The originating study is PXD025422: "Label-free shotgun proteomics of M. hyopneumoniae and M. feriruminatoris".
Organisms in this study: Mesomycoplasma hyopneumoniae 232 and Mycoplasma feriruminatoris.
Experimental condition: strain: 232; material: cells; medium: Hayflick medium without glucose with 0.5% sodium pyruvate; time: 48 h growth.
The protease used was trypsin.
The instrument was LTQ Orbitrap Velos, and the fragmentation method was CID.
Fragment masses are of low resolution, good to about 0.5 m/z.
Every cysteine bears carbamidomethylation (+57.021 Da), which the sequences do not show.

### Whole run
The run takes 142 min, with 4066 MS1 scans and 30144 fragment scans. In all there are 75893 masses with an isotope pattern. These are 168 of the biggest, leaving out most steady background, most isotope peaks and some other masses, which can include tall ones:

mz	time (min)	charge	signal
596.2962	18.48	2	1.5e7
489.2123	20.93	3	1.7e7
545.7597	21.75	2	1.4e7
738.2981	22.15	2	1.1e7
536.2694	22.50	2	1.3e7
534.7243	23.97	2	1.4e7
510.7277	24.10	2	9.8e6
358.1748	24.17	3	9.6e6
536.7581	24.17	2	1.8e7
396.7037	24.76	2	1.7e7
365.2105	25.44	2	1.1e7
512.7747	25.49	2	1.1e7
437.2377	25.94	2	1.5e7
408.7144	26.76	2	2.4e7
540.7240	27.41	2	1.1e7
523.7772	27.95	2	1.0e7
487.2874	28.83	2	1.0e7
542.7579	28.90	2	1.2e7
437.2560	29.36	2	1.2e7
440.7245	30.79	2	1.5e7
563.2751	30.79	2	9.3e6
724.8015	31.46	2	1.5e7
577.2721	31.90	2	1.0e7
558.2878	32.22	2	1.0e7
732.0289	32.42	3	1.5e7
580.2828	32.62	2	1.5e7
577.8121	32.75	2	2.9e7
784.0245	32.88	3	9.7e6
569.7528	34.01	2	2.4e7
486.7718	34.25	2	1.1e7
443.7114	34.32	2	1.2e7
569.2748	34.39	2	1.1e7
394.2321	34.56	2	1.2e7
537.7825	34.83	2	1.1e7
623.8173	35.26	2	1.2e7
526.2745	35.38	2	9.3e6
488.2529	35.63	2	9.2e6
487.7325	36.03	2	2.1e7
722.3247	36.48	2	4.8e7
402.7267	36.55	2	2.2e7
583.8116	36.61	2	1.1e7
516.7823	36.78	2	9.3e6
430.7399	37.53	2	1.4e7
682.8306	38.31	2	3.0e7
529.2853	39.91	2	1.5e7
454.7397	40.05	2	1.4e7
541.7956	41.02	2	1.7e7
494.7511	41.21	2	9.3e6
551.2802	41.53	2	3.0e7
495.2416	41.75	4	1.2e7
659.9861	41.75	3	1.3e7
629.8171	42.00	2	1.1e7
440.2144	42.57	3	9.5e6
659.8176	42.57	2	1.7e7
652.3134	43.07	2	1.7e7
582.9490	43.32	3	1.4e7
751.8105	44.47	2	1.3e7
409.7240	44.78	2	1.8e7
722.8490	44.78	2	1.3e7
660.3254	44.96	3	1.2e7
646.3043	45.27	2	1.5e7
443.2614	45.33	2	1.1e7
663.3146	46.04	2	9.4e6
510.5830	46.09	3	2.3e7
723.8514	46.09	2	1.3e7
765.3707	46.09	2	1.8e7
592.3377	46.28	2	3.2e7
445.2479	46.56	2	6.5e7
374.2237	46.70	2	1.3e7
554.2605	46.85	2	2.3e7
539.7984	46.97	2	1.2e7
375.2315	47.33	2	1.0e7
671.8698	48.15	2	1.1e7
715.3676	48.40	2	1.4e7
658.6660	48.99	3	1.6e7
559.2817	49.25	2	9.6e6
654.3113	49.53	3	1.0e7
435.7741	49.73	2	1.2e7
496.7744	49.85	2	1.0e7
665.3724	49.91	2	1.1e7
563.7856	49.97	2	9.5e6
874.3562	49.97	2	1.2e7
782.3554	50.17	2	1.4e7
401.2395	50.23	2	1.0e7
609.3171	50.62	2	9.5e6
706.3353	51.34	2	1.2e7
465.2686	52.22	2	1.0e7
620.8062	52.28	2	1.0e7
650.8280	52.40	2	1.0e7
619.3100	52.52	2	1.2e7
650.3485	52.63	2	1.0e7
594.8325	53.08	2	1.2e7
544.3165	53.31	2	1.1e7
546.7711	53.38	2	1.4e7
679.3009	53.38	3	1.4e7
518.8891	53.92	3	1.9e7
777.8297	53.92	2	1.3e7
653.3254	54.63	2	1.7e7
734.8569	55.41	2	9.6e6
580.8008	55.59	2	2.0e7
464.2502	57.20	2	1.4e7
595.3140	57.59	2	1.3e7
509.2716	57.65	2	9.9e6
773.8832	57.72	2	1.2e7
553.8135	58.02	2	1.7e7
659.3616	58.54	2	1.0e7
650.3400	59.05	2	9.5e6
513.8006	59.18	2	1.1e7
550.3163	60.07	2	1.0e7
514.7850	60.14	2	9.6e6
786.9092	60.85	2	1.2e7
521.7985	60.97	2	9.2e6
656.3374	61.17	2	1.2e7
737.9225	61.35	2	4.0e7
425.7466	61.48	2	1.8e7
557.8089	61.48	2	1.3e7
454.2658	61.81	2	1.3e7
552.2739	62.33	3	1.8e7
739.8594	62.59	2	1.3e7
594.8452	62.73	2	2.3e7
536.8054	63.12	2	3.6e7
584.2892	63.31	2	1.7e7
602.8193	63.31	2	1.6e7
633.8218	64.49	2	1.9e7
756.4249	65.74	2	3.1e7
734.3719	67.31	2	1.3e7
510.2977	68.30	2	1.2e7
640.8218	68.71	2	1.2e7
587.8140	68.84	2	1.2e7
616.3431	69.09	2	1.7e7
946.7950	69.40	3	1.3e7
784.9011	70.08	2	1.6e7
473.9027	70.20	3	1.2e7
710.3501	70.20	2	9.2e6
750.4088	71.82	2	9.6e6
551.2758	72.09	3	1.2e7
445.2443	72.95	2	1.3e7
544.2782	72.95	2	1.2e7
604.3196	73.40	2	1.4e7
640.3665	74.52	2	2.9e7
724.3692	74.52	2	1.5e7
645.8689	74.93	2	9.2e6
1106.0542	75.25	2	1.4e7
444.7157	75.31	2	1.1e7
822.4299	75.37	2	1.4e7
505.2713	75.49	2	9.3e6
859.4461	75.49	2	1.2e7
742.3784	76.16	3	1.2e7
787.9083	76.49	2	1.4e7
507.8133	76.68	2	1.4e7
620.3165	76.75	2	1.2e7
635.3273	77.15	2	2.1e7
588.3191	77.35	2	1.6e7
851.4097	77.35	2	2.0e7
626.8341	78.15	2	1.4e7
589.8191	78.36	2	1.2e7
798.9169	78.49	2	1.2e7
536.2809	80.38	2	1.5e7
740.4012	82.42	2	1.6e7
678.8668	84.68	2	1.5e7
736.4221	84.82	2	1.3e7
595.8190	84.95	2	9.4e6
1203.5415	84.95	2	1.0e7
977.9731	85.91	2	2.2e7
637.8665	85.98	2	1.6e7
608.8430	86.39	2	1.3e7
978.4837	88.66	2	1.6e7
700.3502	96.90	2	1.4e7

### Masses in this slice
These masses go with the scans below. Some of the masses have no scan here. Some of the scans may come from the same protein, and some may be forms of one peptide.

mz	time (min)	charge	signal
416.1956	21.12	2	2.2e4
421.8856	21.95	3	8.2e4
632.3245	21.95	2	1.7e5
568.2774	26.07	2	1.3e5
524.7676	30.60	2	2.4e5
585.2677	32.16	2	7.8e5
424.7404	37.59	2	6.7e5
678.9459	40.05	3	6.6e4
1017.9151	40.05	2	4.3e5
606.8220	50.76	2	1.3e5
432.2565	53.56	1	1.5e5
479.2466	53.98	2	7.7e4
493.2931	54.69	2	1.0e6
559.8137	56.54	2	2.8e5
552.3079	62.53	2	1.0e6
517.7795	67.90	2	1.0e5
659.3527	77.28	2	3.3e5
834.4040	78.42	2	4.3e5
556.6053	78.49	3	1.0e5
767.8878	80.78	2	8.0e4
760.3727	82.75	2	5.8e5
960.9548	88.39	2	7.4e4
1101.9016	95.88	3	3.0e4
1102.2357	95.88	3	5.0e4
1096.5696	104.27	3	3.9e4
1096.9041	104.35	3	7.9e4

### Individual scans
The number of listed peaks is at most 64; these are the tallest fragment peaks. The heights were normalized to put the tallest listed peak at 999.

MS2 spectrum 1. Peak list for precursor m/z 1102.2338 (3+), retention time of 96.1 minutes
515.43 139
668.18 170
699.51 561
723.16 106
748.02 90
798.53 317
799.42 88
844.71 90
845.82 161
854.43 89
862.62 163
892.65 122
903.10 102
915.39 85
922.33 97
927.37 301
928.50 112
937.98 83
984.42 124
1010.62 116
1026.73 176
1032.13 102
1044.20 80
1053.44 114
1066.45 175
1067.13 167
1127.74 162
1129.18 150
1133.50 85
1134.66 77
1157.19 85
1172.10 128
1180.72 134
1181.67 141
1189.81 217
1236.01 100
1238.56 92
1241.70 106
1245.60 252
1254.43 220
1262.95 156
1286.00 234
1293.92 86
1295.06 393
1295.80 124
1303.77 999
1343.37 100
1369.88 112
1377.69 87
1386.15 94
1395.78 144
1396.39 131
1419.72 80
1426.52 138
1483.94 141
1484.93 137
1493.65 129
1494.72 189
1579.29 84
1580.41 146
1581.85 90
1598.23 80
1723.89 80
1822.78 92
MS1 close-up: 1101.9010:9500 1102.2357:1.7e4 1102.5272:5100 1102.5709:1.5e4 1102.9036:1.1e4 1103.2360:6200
Potential peptides:
1. SGNDIHVNM(ox)PVSIIDVIN(deam)QNTVEVPSPTGLK, 0.75
2. SGNDIHVNM(ox)PVSIIDVINQ(deam)NTVEVPSPTGLK, 0.10
3. SGNDIHVNM(ox)PVSIIDVINQN(deam)TVEVPSPTGLK, 0.05
Positional isomers that this scan does not fully resolve.
Source protein: Chaperone protein DnaJ (dnaJ, Q601X8, Mesomycoplasma hyopneumoniae)
Interpreted peaks for the leading candidate:
y5 515.43
y7 699.51
y8 798.53
b16++ 854.43
b9 984.42
y10 1026.73
y11 1127.74
b11 or b22-H2O++ 1180.72
b22++ 1189.81
y12 1241.70
b23++ 1254.43
b24++ 1303.77
b25-H2O++ 1343.37
y13 1369.88
b26++ 1395.78
b28++ 1494.72

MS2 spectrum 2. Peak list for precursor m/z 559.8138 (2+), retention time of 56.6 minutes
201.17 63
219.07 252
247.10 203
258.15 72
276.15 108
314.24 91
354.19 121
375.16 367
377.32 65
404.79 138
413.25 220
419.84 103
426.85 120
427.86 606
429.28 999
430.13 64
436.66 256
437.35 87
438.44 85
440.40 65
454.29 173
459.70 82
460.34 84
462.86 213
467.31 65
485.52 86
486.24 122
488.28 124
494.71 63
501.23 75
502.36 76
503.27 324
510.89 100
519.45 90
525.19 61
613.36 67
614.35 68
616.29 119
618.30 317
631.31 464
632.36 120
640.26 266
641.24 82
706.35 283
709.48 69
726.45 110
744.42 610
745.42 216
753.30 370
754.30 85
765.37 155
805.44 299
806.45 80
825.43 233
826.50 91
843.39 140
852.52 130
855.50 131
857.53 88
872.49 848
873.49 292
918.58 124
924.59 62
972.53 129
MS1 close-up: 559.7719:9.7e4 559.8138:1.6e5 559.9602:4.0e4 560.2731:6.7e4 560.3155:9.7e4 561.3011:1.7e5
Potential peptides:
1. FVQIQNIEK, 0.99
Source protein: ATP synthase gamma chain (atpG, Q601Z6, Mesomycoplasma hyopneumoniae)
Interpreted peaks:
a2 219.07
b2 247.10
y2-H2O 258.15
y2 276.15
b3 375.16
y7-H2O++ 427.86
y4-NH3 or y8++ 486.24
b4 488.28
y4 503.27
y5-H2O 613.36
y5-NH3 614.35
b5 616.29
y5 631.31
y5 13C 632.36
y6 744.42
y6 13C 745.42
b7-H2O 825.43
b7-H2O 13C 826.50
b7 843.39
y7 872.49
y7 13C 873.49
b8 972.53

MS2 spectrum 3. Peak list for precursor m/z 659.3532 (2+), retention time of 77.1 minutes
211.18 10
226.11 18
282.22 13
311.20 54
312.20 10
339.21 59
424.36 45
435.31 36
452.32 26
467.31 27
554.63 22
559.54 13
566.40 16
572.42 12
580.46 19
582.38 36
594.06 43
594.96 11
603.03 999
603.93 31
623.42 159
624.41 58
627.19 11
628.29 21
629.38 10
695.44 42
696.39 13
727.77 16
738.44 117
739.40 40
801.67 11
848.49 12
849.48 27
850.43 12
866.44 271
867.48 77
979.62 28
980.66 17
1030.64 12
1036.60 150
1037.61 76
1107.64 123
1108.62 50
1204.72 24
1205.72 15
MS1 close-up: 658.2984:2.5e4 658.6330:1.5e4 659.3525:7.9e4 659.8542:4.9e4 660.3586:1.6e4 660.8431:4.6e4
Potential peptides:
1. IPAGIQDGMFIR, 0.99
Source protein: Chaperone protein DnaJ (dnaJ, Q601X8, Mesomycoplasma hyopneumoniae)
Interpreted peaks:
b2 211.18
b3 282.22
a4 311.20
b4 339.21
a5 424.36
y3 435.31
b5 452.32
y10++ 554.63
y4 566.40
b6 580.46
y11-H2O++ 594.06
y11++ 603.03
y5 623.42
y5 13C 624.41
b7 695.44
b7 13C 696.39
y6 738.44
y6 13C 739.40
y7-H2O 848.49
y7-NH3 849.48
y7-NH3 13C 850.43
y7 866.44
y7 13C 867.48
y8 979.62
y8 13C 980.66
y9 1036.60
y9 13C 1037.61
y10 1107.64
y10 13C 1108.62
y11 1204.72
y11 13C 1205.72

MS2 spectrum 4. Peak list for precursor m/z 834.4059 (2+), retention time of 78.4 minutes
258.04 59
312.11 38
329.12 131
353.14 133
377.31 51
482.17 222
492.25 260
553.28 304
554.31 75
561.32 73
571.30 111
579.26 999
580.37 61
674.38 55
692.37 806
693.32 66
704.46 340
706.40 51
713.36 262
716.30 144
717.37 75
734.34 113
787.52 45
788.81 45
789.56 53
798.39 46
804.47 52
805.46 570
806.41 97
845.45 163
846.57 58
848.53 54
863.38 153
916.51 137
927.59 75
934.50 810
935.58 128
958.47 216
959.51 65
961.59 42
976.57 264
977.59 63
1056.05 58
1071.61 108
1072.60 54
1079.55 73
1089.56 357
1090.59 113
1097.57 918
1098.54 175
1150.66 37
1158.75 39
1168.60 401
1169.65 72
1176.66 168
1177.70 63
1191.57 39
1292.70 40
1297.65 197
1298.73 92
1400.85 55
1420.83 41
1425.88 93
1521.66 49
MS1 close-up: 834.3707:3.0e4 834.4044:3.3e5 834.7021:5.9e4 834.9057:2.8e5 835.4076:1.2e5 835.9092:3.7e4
Potential peptides:
1. EIQEAYEILSDETK, 0.99
Source protein: Chaperone protein DnaJ (dnaJ, Q601X8, Mesomycoplasma hyopneumoniae)
Interpreted peaks:
b3-H2O 353.14
y3 377.31
b4-H2O 482.17
y4 492.25
b5-H2O 553.28
y5-H2O 561.32
b5 571.30
y5 579.26
y5 13C 580.37
y6-H2O 674.38
y6 692.37
y6 13C 693.32
y12-H2O++ 704.46
a6 706.40
y12++ 713.36
b6-H2O 716.30
b6 734.34
y7-H2O 787.52
y7 805.46
y7 13C 806.41
b7-H2O 845.45
b7-H2O 13C 846.57
b7 863.38
y8-H2O 916.51
y8 934.50
y8 13C 935.58
b8-H2O 958.47
b8 976.57
b8 13C 977.59
b9-H2O 1071.61
y9-H2O 1079.55
b9 1089.56
b9 13C 1090.59
y9 1097.57
y9 13C 1098.54
y10-H2O 1150.66
y10 1168.60
y10 13C 1169.65
b10 1176.66
b10 13C 1177.70
y11 1297.65
y11 13C 1298.73
b12 1420.83
y12 1425.88

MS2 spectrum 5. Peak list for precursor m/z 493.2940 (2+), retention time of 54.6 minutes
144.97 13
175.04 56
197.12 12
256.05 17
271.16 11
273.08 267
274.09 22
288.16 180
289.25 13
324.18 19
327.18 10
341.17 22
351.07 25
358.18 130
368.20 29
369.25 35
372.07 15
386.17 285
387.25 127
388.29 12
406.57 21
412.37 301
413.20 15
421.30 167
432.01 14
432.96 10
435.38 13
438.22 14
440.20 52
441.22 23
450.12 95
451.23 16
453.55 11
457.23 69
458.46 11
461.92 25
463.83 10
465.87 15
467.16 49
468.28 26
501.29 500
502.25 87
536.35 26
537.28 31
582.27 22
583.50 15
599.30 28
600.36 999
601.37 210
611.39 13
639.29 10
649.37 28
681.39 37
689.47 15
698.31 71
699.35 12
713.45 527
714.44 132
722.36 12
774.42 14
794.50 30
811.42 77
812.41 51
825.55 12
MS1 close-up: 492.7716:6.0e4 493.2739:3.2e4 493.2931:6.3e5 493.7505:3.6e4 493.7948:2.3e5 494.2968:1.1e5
Potential peptides:
1. SGQIVNVLR, 0.99
Source protein: Chaperone protein DnaJ (dnaJ, Q601X8, Mesomycoplasma hyopneumoniae)
Interpreted peaks:
y1 175.04
b3 273.08
y2 288.16
a4 358.18
b4-H2O 368.20
b4 386.17
y3 387.25
y3 13C 388.29
y7++ 421.30
y8++ 450.12
a5 457.23
b5-H2O 467.16
y4 501.29
y4 13C 502.25
b6-NH3 582.27
b6 599.30
y5 600.36
y5 13C 601.37
b7-NH3 681.39
b7 698.31
b7 13C 699.35
y6 713.45
y6 13C 714.44
b8-NH3 794.50
b8 811.42
b8 13C 812.41

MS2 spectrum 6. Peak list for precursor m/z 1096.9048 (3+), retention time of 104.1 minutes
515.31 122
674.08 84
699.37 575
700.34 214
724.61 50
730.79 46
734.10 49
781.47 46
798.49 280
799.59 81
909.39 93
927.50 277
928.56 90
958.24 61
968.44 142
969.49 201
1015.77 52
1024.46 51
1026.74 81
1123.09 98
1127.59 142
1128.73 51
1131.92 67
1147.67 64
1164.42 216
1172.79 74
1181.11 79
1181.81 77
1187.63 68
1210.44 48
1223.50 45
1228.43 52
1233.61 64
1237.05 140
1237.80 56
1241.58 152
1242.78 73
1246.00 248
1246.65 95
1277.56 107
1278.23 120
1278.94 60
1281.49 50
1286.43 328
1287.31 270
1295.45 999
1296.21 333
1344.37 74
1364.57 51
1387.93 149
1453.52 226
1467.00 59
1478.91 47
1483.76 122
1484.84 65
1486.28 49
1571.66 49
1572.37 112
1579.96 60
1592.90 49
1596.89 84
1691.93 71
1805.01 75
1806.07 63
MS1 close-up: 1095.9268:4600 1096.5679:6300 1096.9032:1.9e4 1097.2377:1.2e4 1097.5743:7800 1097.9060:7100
Potential peptides:
1. SGNDIHVNMPVSIIDVINQNTVEVPSPTGLK at M+1, 0.95
Source protein: Chaperone protein DnaJ (dnaJ, Q601X8, Mesomycoplasma hyopneumoniae)
Interpreted peaks:
y5 515.31
y7 699.37
y7 13C 700.34
y8-NH3 781.47
y8 798.49
y8 13C 799.59
y9 927.50
y9 13C 928.56
b9 968.44
b19++ 1024.46
y10 1026.74
y11 1127.59
y11 13C 1128.73
b11 1164.42
b22++ 1181.11
b12-H2O 1233.61
b23-NH3++ or b23-H2O++ 1237.05
y12 1241.58
y12 13C 1242.78
b23++ 1246.00
b24-H2O++ 1286.43
b24++ 1295.45
b13 1364.57
y14 1483.76
y14 13C 1484.84
b28++ 1486.28
y29++ 1572.37
b15 1592.90
y15 1596.89
b16 1691.93
b17 1805.01
b17 13C 1806.07

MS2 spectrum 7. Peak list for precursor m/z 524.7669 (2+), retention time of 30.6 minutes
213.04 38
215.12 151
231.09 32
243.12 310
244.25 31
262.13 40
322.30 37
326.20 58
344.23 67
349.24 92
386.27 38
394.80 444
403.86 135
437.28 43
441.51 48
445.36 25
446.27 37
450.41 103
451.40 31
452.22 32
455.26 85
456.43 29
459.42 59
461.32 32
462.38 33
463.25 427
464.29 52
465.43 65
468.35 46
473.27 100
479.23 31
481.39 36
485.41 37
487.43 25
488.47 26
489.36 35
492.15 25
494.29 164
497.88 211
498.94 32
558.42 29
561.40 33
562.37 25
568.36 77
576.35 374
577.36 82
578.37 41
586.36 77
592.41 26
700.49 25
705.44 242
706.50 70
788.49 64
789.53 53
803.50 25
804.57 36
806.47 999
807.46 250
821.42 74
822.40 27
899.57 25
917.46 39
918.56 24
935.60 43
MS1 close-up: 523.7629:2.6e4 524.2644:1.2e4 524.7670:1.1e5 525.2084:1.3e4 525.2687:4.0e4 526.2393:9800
Potential peptides:
1. LETEINSSR, 0.99
Source protein: ATP synthase gamma chain (atpG, Q601Z6, Mesomycoplasma hyopneumoniae)
Interpreted peaks:
a2 215.12
b2 243.12
y2 262.13
b3-H2O 326.20
b3 344.23
y3 349.24
y7-H2O++ 394.80
y7++ 403.86
y4-NH3 446.27
b4-H2O 455.26
b4-H2O 13C 456.43
y4 463.25
y4 13C 464.29
b4 473.27
b5-H2O 568.36
y5 576.35
y5 13C 577.36
b5 586.36
b6 700.49
y6 705.44
y6 13C 706.50
y7-H2O 788.49
y7 806.47
y7 13C 807.46
y8-H2O 917.46

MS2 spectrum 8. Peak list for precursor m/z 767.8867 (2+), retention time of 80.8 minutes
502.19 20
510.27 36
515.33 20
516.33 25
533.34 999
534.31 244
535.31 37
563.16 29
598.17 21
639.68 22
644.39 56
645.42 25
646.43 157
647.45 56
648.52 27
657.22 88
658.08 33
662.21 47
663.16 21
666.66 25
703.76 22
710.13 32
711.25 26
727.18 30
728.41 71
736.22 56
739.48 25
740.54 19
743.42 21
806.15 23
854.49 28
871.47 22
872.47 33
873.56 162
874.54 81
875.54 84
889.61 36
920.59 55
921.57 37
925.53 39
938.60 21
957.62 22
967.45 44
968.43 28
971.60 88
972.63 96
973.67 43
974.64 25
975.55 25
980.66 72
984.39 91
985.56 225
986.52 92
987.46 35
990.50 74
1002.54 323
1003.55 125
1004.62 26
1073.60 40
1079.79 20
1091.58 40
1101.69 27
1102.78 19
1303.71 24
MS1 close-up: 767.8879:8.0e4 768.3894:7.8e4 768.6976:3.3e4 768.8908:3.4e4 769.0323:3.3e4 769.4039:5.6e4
Potential peptides:
1. GM(ox)QTEVLNIPGFGR, 0.99
Source protein: Chaperone protein DnaJ (dnaJ, Q601X8, Mesomycoplasma hyopneumoniae)
Interpreted peaks:
y5-H2O 515.33
y5-NH3 516.33
y5 533.34
y5 13C 534.31
b6-H2O 644.39
y6 646.43
y6 13C 647.45
y13++ 739.48
y7-NH3 743.42
b8-H2O 871.47
b8-NH3 872.47
y8 873.56
y8 13C 874.54
b8 889.61
y9 972.63
y9 13C 973.67
b9-H2O 984.39
b9-NH3 985.56
b9-NH3 13C 986.52
b9 1002.54
b9 13C 1003.55
y10 1101.69
y10 13C 1102.78
b12 1303.71

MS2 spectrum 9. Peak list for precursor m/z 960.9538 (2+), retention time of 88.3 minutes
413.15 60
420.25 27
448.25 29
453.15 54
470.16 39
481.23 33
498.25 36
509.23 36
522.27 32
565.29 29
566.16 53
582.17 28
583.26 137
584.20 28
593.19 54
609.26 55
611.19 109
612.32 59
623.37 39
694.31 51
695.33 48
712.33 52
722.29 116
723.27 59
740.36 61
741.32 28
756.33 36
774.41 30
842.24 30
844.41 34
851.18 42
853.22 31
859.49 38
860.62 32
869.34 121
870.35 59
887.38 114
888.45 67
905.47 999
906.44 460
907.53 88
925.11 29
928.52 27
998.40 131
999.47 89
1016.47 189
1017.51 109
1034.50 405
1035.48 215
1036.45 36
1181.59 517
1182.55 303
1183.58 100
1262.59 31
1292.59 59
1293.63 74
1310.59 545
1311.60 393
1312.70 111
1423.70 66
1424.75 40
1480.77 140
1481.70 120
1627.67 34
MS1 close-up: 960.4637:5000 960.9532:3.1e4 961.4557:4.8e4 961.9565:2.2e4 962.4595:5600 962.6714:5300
Potential peptides:
1. YGGYGIEFEPNATEVFK, 0.99
Source protein: ATP synthase gamma chain (atpG, Q601Z6, Mesomycoplasma hyopneumoniae)
Interpreted peaks:
a4 413.15
y8++ 453.15
a5 470.16
b5 498.25
y4 522.27
a6 583.26
b6-H2O 593.19
b6 611.19
y5 623.37
y6 694.31
b7-H2O 722.29
b7 740.36
b7 13C 741.32
a8 859.49
b8-H2O 869.34
b8-H2O 13C 870.35
b8 887.38
y8 905.47
y8 13C 906.44
b9-H2O 998.40
b9-H2O 13C 999.47
b9 1016.47
y9 1034.50
y9 13C 1035.48
y10 1181.59
y10 13C 1182.55
y11-H2O 1292.59
y11-NH3 1293.63
y11 1310.59
y11 13C 1311.60
y12 1423.70
y12 13C 1424.75
y13 1480.77
y13 13C 1481.70
b15 1627.67

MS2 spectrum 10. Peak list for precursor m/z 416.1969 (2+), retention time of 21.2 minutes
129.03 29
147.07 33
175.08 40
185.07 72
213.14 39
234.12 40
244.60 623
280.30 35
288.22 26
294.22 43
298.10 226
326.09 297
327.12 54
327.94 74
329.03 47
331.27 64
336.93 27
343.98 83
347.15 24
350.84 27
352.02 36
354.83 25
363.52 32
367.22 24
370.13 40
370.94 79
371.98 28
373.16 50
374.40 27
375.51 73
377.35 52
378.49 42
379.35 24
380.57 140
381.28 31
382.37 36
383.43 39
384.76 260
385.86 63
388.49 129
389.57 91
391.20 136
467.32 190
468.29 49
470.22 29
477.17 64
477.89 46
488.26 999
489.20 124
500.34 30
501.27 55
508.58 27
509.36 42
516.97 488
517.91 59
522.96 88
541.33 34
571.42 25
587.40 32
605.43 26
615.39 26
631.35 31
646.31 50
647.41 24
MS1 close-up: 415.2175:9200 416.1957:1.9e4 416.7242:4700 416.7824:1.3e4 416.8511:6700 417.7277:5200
Potential peptides:
1. EDVPSER, 0.75
2. other, 0.25
Interpreted peaks:
y1 175.08
y4++ 244.60
b3-H2O 326.09
b3 343.98
y3-H2O 373.16
y3 391.20
y4-H2O 470.22
y4 488.26
y4 13C 489.20

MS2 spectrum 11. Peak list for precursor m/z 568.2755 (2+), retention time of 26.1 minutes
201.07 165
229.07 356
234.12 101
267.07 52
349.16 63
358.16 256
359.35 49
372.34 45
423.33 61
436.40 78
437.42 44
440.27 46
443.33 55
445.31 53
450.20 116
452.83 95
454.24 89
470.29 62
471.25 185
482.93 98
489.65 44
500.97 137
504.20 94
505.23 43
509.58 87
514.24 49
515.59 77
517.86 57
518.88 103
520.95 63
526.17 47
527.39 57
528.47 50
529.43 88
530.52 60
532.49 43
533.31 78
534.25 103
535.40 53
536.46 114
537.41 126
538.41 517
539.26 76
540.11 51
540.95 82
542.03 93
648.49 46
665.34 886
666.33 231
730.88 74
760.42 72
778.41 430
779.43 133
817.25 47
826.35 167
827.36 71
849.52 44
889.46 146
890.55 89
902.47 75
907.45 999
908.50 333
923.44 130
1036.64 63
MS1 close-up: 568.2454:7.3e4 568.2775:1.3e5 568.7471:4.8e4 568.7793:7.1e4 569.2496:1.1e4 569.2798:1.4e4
Potential peptides:
1. VEELTNTDSK, 0.95
Source protein: ATP synthase gamma chain (atpG, Q601Z6, Mesomycoplasma hyopneumoniae)
Interpreted peaks:
a2 201.07
b2 229.07
y2 234.12
y3 349.16
b3 358.16
b3 13C 359.35
a4 443.33
y4 450.20
y8++ or b4-NH3 454.24
b4 471.25
y9++ 518.88
y6 665.34
y6 13C 666.33
y7-H2O 760.42
y7 778.41
y7 13C 779.43
y8-H2O 889.46
y8-H2O 13C 890.55
b8 902.47
y8 907.45
y8 13C 908.50

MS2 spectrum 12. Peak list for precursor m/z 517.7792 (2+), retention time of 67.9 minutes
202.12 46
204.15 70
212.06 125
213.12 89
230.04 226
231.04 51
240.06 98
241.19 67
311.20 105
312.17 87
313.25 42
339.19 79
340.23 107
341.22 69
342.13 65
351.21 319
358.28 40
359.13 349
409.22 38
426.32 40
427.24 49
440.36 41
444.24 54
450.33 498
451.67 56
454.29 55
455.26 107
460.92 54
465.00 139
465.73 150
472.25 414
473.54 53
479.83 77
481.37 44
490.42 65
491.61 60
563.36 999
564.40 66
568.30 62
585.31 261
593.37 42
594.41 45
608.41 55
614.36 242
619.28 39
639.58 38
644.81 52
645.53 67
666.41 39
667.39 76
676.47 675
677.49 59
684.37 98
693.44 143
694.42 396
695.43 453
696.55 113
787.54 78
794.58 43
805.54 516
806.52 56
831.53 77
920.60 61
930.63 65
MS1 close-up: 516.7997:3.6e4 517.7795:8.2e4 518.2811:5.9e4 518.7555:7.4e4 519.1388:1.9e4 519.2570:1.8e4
Potential peptides:
1. NDEIIVFGK, 0.99
Source protein: ATP synthase gamma chain (atpG, Q601Z6, Mesomycoplasma hyopneumoniae)
Interpreted peaks:
a2 202.12
y2 204.15
b2-H2O 212.06
b2 230.04
y3 351.21
b3 359.13
a4 444.24
y4 450.33
b4-H2O 454.29
b4-NH3 455.26
b4 472.25
y5 563.36
y5 13C 564.40
b5-NH3 568.30
b5 585.31
b6-H2O 666.41
b6-NH3 667.39
y6 676.47
y6 13C 677.49
b6 684.37
y7-H2O 787.54
y7 805.54
y7 13C 806.52
b7 831.53
y8 920.60

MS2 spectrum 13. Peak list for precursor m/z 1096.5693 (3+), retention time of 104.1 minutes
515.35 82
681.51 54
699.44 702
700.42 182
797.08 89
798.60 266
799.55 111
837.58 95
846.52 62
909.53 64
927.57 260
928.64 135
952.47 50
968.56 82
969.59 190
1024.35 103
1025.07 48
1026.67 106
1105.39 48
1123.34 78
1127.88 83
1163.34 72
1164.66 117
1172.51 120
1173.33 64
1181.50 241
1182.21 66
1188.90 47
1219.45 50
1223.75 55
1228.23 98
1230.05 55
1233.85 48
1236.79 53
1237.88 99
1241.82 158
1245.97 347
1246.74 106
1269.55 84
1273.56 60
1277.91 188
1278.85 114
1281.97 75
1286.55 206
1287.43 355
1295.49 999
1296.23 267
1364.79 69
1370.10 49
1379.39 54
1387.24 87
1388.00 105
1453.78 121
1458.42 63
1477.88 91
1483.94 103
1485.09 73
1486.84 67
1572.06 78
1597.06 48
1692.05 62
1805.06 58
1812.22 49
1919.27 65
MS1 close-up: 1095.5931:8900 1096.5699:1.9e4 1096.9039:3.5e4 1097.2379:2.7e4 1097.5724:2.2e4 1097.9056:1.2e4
Potential peptides:
1. SGNDIHVNMPVSIIDVINQNTVEVPSPTGLK, 0.99
Source protein: Chaperone protein DnaJ (dnaJ, Q601X8, Mesomycoplasma hyopneumoniae)
Interpreted peaks:
y5 515.35
y7-H2O 681.51
y7 699.44
y7 13C 700.42
b15++ 797.08
y8 798.60
y8 13C 799.55
b8 or b16-H2O++ 837.58
b16++ 846.52
y9-H2O 909.53
y9 927.57
y9 13C 928.64
b9 968.56
b19++ 1024.35
y10 1026.67
y11 1127.88
b11 1164.66
b22++ 1181.50
b23-H2O++ 1236.79
y12 1241.82
b23++ 1245.97
b24++ 1295.49
b13 1364.79
b26++ 1387.24
b14 1477.88
y14 1483.94
y14 13C 1485.09
y15 1597.06
b16 1692.05
b17 1805.06

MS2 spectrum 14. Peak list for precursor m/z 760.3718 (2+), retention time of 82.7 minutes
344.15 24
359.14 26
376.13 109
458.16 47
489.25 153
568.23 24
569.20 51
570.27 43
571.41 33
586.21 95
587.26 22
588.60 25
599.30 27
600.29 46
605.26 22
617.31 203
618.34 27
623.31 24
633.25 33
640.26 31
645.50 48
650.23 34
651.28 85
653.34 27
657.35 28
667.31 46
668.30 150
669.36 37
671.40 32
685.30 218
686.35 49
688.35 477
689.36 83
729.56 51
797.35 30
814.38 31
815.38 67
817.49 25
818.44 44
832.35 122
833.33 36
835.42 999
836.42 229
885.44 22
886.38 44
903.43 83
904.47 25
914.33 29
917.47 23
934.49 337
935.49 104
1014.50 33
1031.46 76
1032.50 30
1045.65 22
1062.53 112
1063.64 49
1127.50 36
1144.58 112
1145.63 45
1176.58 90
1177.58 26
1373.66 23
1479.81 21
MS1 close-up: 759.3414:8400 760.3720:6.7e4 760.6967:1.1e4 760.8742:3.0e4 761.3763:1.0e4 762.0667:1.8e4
Potential peptides:
1. DDLNQVFAQINDK, 0.99
Source protein: Chaperone protein DnaJ (dnaJ, Q601X8, Mesomycoplasma hyopneumoniae)
Interpreted peaks:
b3 344.15
y3-NH3 359.14
y3 376.13
b4 458.16
y4 489.25
b5-H2O 568.23
b5-NH3 569.20
b5 586.21
b5 13C 587.26
y5-H2O 599.30
y5-NH3 600.29
y5 617.31
y5 13C 618.34
y11++ 645.50
a6 657.35
b6-H2O 667.31
b6-NH3 668.30
b6-NH3 13C 669.36
y6-NH3 671.40
b6 685.30
b6 13C 686.35
y6 688.35
y6 13C 689.36
b7-H2O 814.38
b7-NH3 815.38
y7-H2O 817.49
y7-NH3 818.44
b7 832.35
b7 13C 833.33
y7 835.42
y7 13C 836.42
b8-H2O 885.44
b8-NH3 886.38
b8 903.43
b8 13C 904.47
y8-NH3 917.47
y8 934.49
y8 13C 935.49
b9-NH3 1014.50
b9 1031.46
b9 13C 1032.50
y9 1062.53
y9 13C 1063.64
b10-NH3 1127.50
b10 1144.58
b10 13C 1145.63
y10 1176.58
y10 13C 1177.58
b12 1373.66

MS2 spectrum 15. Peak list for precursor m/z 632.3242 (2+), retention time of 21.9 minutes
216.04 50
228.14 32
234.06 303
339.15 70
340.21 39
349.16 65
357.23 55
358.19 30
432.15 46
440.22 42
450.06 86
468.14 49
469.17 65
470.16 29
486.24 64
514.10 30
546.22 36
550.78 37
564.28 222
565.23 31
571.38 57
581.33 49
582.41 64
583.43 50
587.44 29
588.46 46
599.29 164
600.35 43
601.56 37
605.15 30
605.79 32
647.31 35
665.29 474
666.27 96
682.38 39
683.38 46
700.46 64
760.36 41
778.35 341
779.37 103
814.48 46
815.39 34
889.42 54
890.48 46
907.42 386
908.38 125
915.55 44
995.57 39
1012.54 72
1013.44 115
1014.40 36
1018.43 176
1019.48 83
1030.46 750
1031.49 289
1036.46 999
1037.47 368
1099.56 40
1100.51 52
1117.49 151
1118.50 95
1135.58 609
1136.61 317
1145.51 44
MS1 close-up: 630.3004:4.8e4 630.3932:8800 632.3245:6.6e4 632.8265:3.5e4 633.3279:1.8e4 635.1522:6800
Relative to scan 11, this peptide measures about 128.10 Da heavier. Shared peaks include scan 11's y2, y3, y4, y6, y7 and y8. Shifted by that mass: that scan's b2 to 357.23 (b3 here), b3 to 486.24 (b4 here), b4 to 599.29 (b5 here), b8 to 1030.46 (b9 here).
Potential peptides:
1. KVEELTNTDSK, 0.99
Source protein: ATP synthase gamma chain (atpG, Q601Z6, Mesomycoplasma hyopneumoniae)
Interpreted peaks:
y2-H2O 216.04
b2 228.14
y2 234.06
b3-H2O 339.15
y3 349.16
b3 357.23
y4-H2O 432.15
y4 450.06
b4-H2O 468.14
b4-NH3 469.17
b4 486.24
y5-H2O 546.22
y5 564.28
y5 13C 565.23
b5-H2O 581.33
b5 599.29
b5 13C 600.35
y6-H2O 647.31
y6 665.29
y6 13C 666.27
b6-H2O 682.38
b6-NH3 683.38
b6 700.46
y7-H2O 760.36
y7 778.35
y7 13C 779.37
b7 814.48
y8-H2O 889.42
y8 907.42
y8 13C 908.38
b8 915.55
b9-H2O 1012.54
b9-NH3 1013.44
b9-NH3 13C 1014.40
y9-H2O 1018.43
y9-H2O 13C 1019.48
b9 1030.46
b9 13C 1031.49
y9 1036.46
y9 13C 1037.47
b10-H2O 1099.56
b10-NH3 1100.51
b10 1117.49
y10 1135.58
y10 13C 1136.61

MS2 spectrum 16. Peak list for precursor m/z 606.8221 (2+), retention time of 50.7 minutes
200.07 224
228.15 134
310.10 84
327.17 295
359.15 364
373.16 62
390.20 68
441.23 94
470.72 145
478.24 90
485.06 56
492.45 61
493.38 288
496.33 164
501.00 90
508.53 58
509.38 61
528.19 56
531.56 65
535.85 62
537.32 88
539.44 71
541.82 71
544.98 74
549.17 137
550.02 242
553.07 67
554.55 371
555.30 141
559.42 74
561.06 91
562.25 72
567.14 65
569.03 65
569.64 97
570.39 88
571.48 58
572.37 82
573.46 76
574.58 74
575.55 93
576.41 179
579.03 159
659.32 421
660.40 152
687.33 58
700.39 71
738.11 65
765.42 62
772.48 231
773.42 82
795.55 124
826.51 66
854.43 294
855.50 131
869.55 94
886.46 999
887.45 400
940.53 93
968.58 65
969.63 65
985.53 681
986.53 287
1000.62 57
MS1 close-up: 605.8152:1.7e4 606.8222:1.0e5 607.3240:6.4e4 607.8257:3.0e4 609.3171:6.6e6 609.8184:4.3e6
Potential peptides:
1. NLVNIYHPDK, 0.99
Source protein: Chaperone protein DnaJ (dnaJ, Q601X8, Mesomycoplasma hyopneumoniae)
Interpreted peaks:
a2 200.07
b2 228.15
b3-NH3 310.10
b3 327.17
y3 359.15
b4 441.23
y4-H2O 478.24
y8++ 493.38
y4 496.33
b5-NH3 537.32
y9++ 550.02
y5 659.32
y5 13C 660.40
b6-NH3 700.39
y6 772.48
y6 13C 773.42
a7 826.51
b7 854.43
b7 13C 855.50
y7 886.46
y7 13C 887.45
y8-NH3 968.58
y8 985.53
y8 13C 986.53

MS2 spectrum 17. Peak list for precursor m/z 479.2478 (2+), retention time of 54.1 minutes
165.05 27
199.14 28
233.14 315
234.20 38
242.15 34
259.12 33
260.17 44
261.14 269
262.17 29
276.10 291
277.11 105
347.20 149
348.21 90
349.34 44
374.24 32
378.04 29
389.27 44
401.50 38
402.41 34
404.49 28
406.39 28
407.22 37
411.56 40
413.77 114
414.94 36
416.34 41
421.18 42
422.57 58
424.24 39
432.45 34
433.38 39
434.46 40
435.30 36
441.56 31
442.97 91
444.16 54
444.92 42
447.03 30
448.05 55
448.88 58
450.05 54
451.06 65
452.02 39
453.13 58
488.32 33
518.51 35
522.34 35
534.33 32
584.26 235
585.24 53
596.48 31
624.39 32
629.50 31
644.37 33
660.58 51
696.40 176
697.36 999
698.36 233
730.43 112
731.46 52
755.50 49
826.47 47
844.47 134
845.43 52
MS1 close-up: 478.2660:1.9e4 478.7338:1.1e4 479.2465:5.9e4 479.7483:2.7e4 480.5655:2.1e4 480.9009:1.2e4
Potential peptides:
1. IFICYNK, 0.99
Source protein: ATP synthase gamma chain (atpG, Q601Z6, Mesomycoplasma hyopneumoniae)
Interpreted peaks:
a2 233.14
y2 or b2 261.14
b3 374.24
y3-NH3 407.22
y3 424.24
b4 534.33
y4 584.26
y4 13C 585.24
y5 697.36
y5 13C 698.36
y6 844.47
y6 13C 845.43

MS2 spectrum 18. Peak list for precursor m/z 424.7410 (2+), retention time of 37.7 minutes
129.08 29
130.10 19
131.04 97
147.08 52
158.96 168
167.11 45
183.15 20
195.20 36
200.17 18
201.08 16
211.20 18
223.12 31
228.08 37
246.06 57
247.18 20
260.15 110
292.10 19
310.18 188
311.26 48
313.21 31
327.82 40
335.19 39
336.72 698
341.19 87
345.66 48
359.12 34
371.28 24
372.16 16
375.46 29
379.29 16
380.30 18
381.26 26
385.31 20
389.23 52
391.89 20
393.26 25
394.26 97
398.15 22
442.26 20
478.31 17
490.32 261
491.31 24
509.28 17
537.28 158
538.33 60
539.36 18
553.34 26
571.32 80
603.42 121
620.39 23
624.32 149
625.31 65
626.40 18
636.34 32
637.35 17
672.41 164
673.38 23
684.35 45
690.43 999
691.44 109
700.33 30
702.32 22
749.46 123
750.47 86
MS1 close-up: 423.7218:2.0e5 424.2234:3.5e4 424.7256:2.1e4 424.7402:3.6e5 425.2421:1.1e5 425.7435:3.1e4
Potential peptides:
1. SASLTEIK, 0.99
Source protein: Chaperone protein DnaJ (dnaJ, Q601X8, Mesomycoplasma hyopneumoniae)
Interpreted peaks:
y1-H2O 129.08
a2 131.04
y1 147.08
b2 158.96
b3-H2O 228.08
b3 246.06
y2 260.15
y6-H2O++ 336.72
b4-H2O 341.19
y6++ 345.66
b4 359.12
y3-H2O 371.28
y7++ 381.26
y3 389.23
b5-H2O 442.26
y4 490.32
y4 13C 491.31
b6-H2O 571.32
y5 603.42
y6-H2O 672.41
b7-H2O 684.35
y6 690.43
y6 13C 691.44
b7 702.32

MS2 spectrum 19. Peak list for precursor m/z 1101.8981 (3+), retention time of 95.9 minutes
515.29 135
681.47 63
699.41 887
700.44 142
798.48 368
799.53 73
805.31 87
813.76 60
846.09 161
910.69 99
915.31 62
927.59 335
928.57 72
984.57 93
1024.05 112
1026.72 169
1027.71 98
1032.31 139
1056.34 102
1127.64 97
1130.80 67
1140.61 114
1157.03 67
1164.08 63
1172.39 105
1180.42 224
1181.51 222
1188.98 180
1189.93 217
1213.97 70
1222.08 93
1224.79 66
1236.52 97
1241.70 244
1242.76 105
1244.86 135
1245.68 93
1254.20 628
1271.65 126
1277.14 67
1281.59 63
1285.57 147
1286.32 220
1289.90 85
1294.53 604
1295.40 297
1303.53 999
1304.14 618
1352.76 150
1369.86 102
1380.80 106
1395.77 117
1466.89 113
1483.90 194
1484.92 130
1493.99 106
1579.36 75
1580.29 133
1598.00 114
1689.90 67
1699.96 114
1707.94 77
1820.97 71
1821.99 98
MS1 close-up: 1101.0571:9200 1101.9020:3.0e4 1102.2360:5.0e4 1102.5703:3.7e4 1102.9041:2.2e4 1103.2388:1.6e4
Against scan 13, this peptide measures about 15.99 Da heavier. Shared peaks include that scan's y5, y7, y8, y9, y10, y11, y12 and y14. Moved by the same mass, divided by the ion's charge: that scan's b9 to 984.57, b13 to 1380.80, b15++ to 805.31, b16 to 1707.94, b17 to 1820.97.
Potential peptides:
1. SGNDIHVNM(ox)PVSIIDVINQNTVEVPSPTGLK, 0.98
Source protein: Chaperone protein DnaJ (dnaJ, Q601X8, Mesomycoplasma hyopneumoniae)
Interpreted peaks:
y5 515.29
y7-H2O 681.47
y7 699.41
y7 13C 700.44
y8 798.48
y8 13C 799.53
b15++ 805.31
y9 927.59
y9 13C 928.57
b9 984.57
y10 1026.72
y10 13C 1027.71
b19++ 1032.31
y11 1127.64
b21-H2O++ 1130.80
b11 or b22-H2O++ 1180.42
b22++ 1188.98
y12-NH3 1224.79
y12 1241.70
y12 13C 1242.76
b23-H2O++ 1244.86
b24-H2O++ or b24-NH3++ 1294.53
b24++ 1303.53
y13-NH3 or a13 1352.76
y13 1369.86
b13 1380.80
y14 1483.90
y14 13C 1484.92
b14 or b28++ 1493.99
b30++ 1579.36
y29++ 1580.29
b16-H2O 1689.90
b16 1707.94
b17 1820.97
b17 13C 1821.99

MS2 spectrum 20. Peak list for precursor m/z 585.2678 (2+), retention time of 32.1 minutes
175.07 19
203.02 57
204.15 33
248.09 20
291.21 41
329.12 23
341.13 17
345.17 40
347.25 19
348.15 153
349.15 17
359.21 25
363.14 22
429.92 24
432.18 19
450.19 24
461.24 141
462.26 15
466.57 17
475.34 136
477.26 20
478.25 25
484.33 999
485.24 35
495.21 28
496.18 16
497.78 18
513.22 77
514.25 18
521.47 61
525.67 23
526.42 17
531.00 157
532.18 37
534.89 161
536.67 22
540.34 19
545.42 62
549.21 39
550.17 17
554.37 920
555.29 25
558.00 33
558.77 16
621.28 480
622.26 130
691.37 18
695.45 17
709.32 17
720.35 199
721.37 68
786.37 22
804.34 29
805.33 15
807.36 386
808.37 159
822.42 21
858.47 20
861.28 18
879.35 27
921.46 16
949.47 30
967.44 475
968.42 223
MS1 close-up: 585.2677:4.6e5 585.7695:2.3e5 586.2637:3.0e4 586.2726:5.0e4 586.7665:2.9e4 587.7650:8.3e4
Potential peptides:
1. TTCSVCLGSGK, 0.99
Source protein: Chaperone protein DnaJ (dnaJ, Q601X8, Mesomycoplasma hyopneumoniae)
Interpreted peaks:
b2 203.02
y2 204.15
y3 291.21
b3-H2O 345.17
y4 348.15
b3 363.14
b4 450.19
y5 461.24
y5 13C 462.26
y9-H2O++ 475.34
y9++ 484.33
y10++ 534.89
b5 549.21
b5 13C 550.17
y6 621.28
y6 13C 622.26
y7 720.35
y7 13C 721.37
b7-H2O 804.34
b7-H2O 13C 805.33
y8 807.36
y8 13C 808.37
b7 822.42
b8 879.35
y9-H2O 949.47
y9 967.44
y9 13C 968.42

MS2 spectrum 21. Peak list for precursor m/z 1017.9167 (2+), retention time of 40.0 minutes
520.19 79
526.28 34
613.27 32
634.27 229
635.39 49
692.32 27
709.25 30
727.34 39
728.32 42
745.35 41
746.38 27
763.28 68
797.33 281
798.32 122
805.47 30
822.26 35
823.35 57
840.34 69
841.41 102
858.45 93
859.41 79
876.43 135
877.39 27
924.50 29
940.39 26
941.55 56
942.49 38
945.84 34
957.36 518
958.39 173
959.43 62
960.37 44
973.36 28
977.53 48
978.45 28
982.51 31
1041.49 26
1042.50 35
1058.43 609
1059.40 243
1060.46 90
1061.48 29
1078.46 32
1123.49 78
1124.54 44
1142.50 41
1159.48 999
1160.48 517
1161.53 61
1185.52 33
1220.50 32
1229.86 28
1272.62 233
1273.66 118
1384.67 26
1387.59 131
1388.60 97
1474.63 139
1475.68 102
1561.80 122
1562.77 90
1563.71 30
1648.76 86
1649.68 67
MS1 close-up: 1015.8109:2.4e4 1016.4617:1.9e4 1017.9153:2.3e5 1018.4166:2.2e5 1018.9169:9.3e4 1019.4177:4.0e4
Potential peptides:
1. GSGANSSSDITTCYNCQGR, 0.99
Source protein: Chaperone protein DnaJ (dnaJ, Q601X8, Mesomycoplasma hyopneumoniae)
Interpreted peaks:
y4 520.19
y5 634.27
y5 13C 635.39
b9-H2O 745.35
b9 763.28
y6 797.33
y6 13C 798.32
b10-H2O 858.45
b10 876.43
b10 13C 877.39
y7-NH3 940.39
y7 957.36
y7 13C 958.39
b11 977.53
b11 13C 978.45
y8-NH3 1041.49
y8 1058.43
y8 13C 1059.40
b12 1078.46
y9-NH3 1142.50
y9 1159.48
y9 13C 1160.48
b13-H2O 1220.50
y10 1272.62
y10 13C 1273.66
b14-NH3 1384.67
y11 1387.59
y11 13C 1388.60
y12 1474.63
y12 13C 1475.68
y13 1561.80
y13 13C 1562.77
y14 1648.76
y14 13C 1649.68

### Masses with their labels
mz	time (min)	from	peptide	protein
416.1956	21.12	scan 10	EDVPSER (uncertain)	-
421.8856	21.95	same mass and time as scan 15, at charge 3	KVEELTNTDSK	atpG
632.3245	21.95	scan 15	KVEELTNTDSK	atpG
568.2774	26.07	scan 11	VEELTNTDSK	atpG
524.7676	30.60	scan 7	LETEINSSR	atpG
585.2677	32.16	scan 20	TTCSVCLGSGK	dnaJ
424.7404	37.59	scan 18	SASLTEIK	dnaJ
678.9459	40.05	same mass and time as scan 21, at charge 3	GSGANSSSDITTCYNCQGR	dnaJ
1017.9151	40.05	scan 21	GSGANSSSDITTCYNCQGR	dnaJ
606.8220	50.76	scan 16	NLVNIYHPDK	dnaJ
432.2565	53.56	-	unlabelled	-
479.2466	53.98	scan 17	IFICYNK	atpG
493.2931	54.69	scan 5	SGQIVNVLR	dnaJ
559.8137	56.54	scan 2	FVQIQNIEK	atpG
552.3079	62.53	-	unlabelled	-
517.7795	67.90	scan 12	NDEIIVFGK	atpG
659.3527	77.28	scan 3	IPAGIQDGMFIR	dnaJ
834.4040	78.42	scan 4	EIQEAYEILSDETK	dnaJ
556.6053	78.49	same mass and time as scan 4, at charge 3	EIQEAYEILSDETK	dnaJ
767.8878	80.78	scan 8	GM(ox)QTEVLNIPGFGR	dnaJ
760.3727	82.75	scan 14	DDLNQVFAQINDK	dnaJ
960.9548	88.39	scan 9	YGGYGIEFEPNATEVFK	atpG
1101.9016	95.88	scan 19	SGNDIHVNM(ox)PVSIIDVINQNTVEVPSPTGLK	dnaJ
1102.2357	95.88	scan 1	SGNDIHVNM(ox)PVSIIDVIN(deam)QNTVEVPSPTGLK (site uncertain)	dnaJ
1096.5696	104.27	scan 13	SGNDIHVNMPVSIIDVINQNTVEVPSPTGLK	dnaJ
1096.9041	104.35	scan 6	SGNDIHVNMPVSIIDVINQNTVEVPSPTGLK at M+1	dnaJ

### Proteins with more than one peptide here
- Scans 1, 3, 4, 5, 6, 8, 13, 14, 16, 18, 19, 20 and 21: 10 peptides of Chaperone protein DnaJ (dnaJ, Q601X8, Mesomycoplasma hyopneumoniae). These scans cover residues 15-22, 27-36, 54-67, 157-189, 194-204, 229-240, 272-302, 312-320 and 352-364 of its 368 residues.
- Scans 2, 7, 9, 11, 12, 15 and 17: 7 peptides of ATP synthase gamma chain (atpG, Q601Z6, Mesomycoplasma hyopneumoniae). These scans cover residues 11-19, 63-73, 105-113, 162-168, 192-208 and 252-260 of its 276 residues.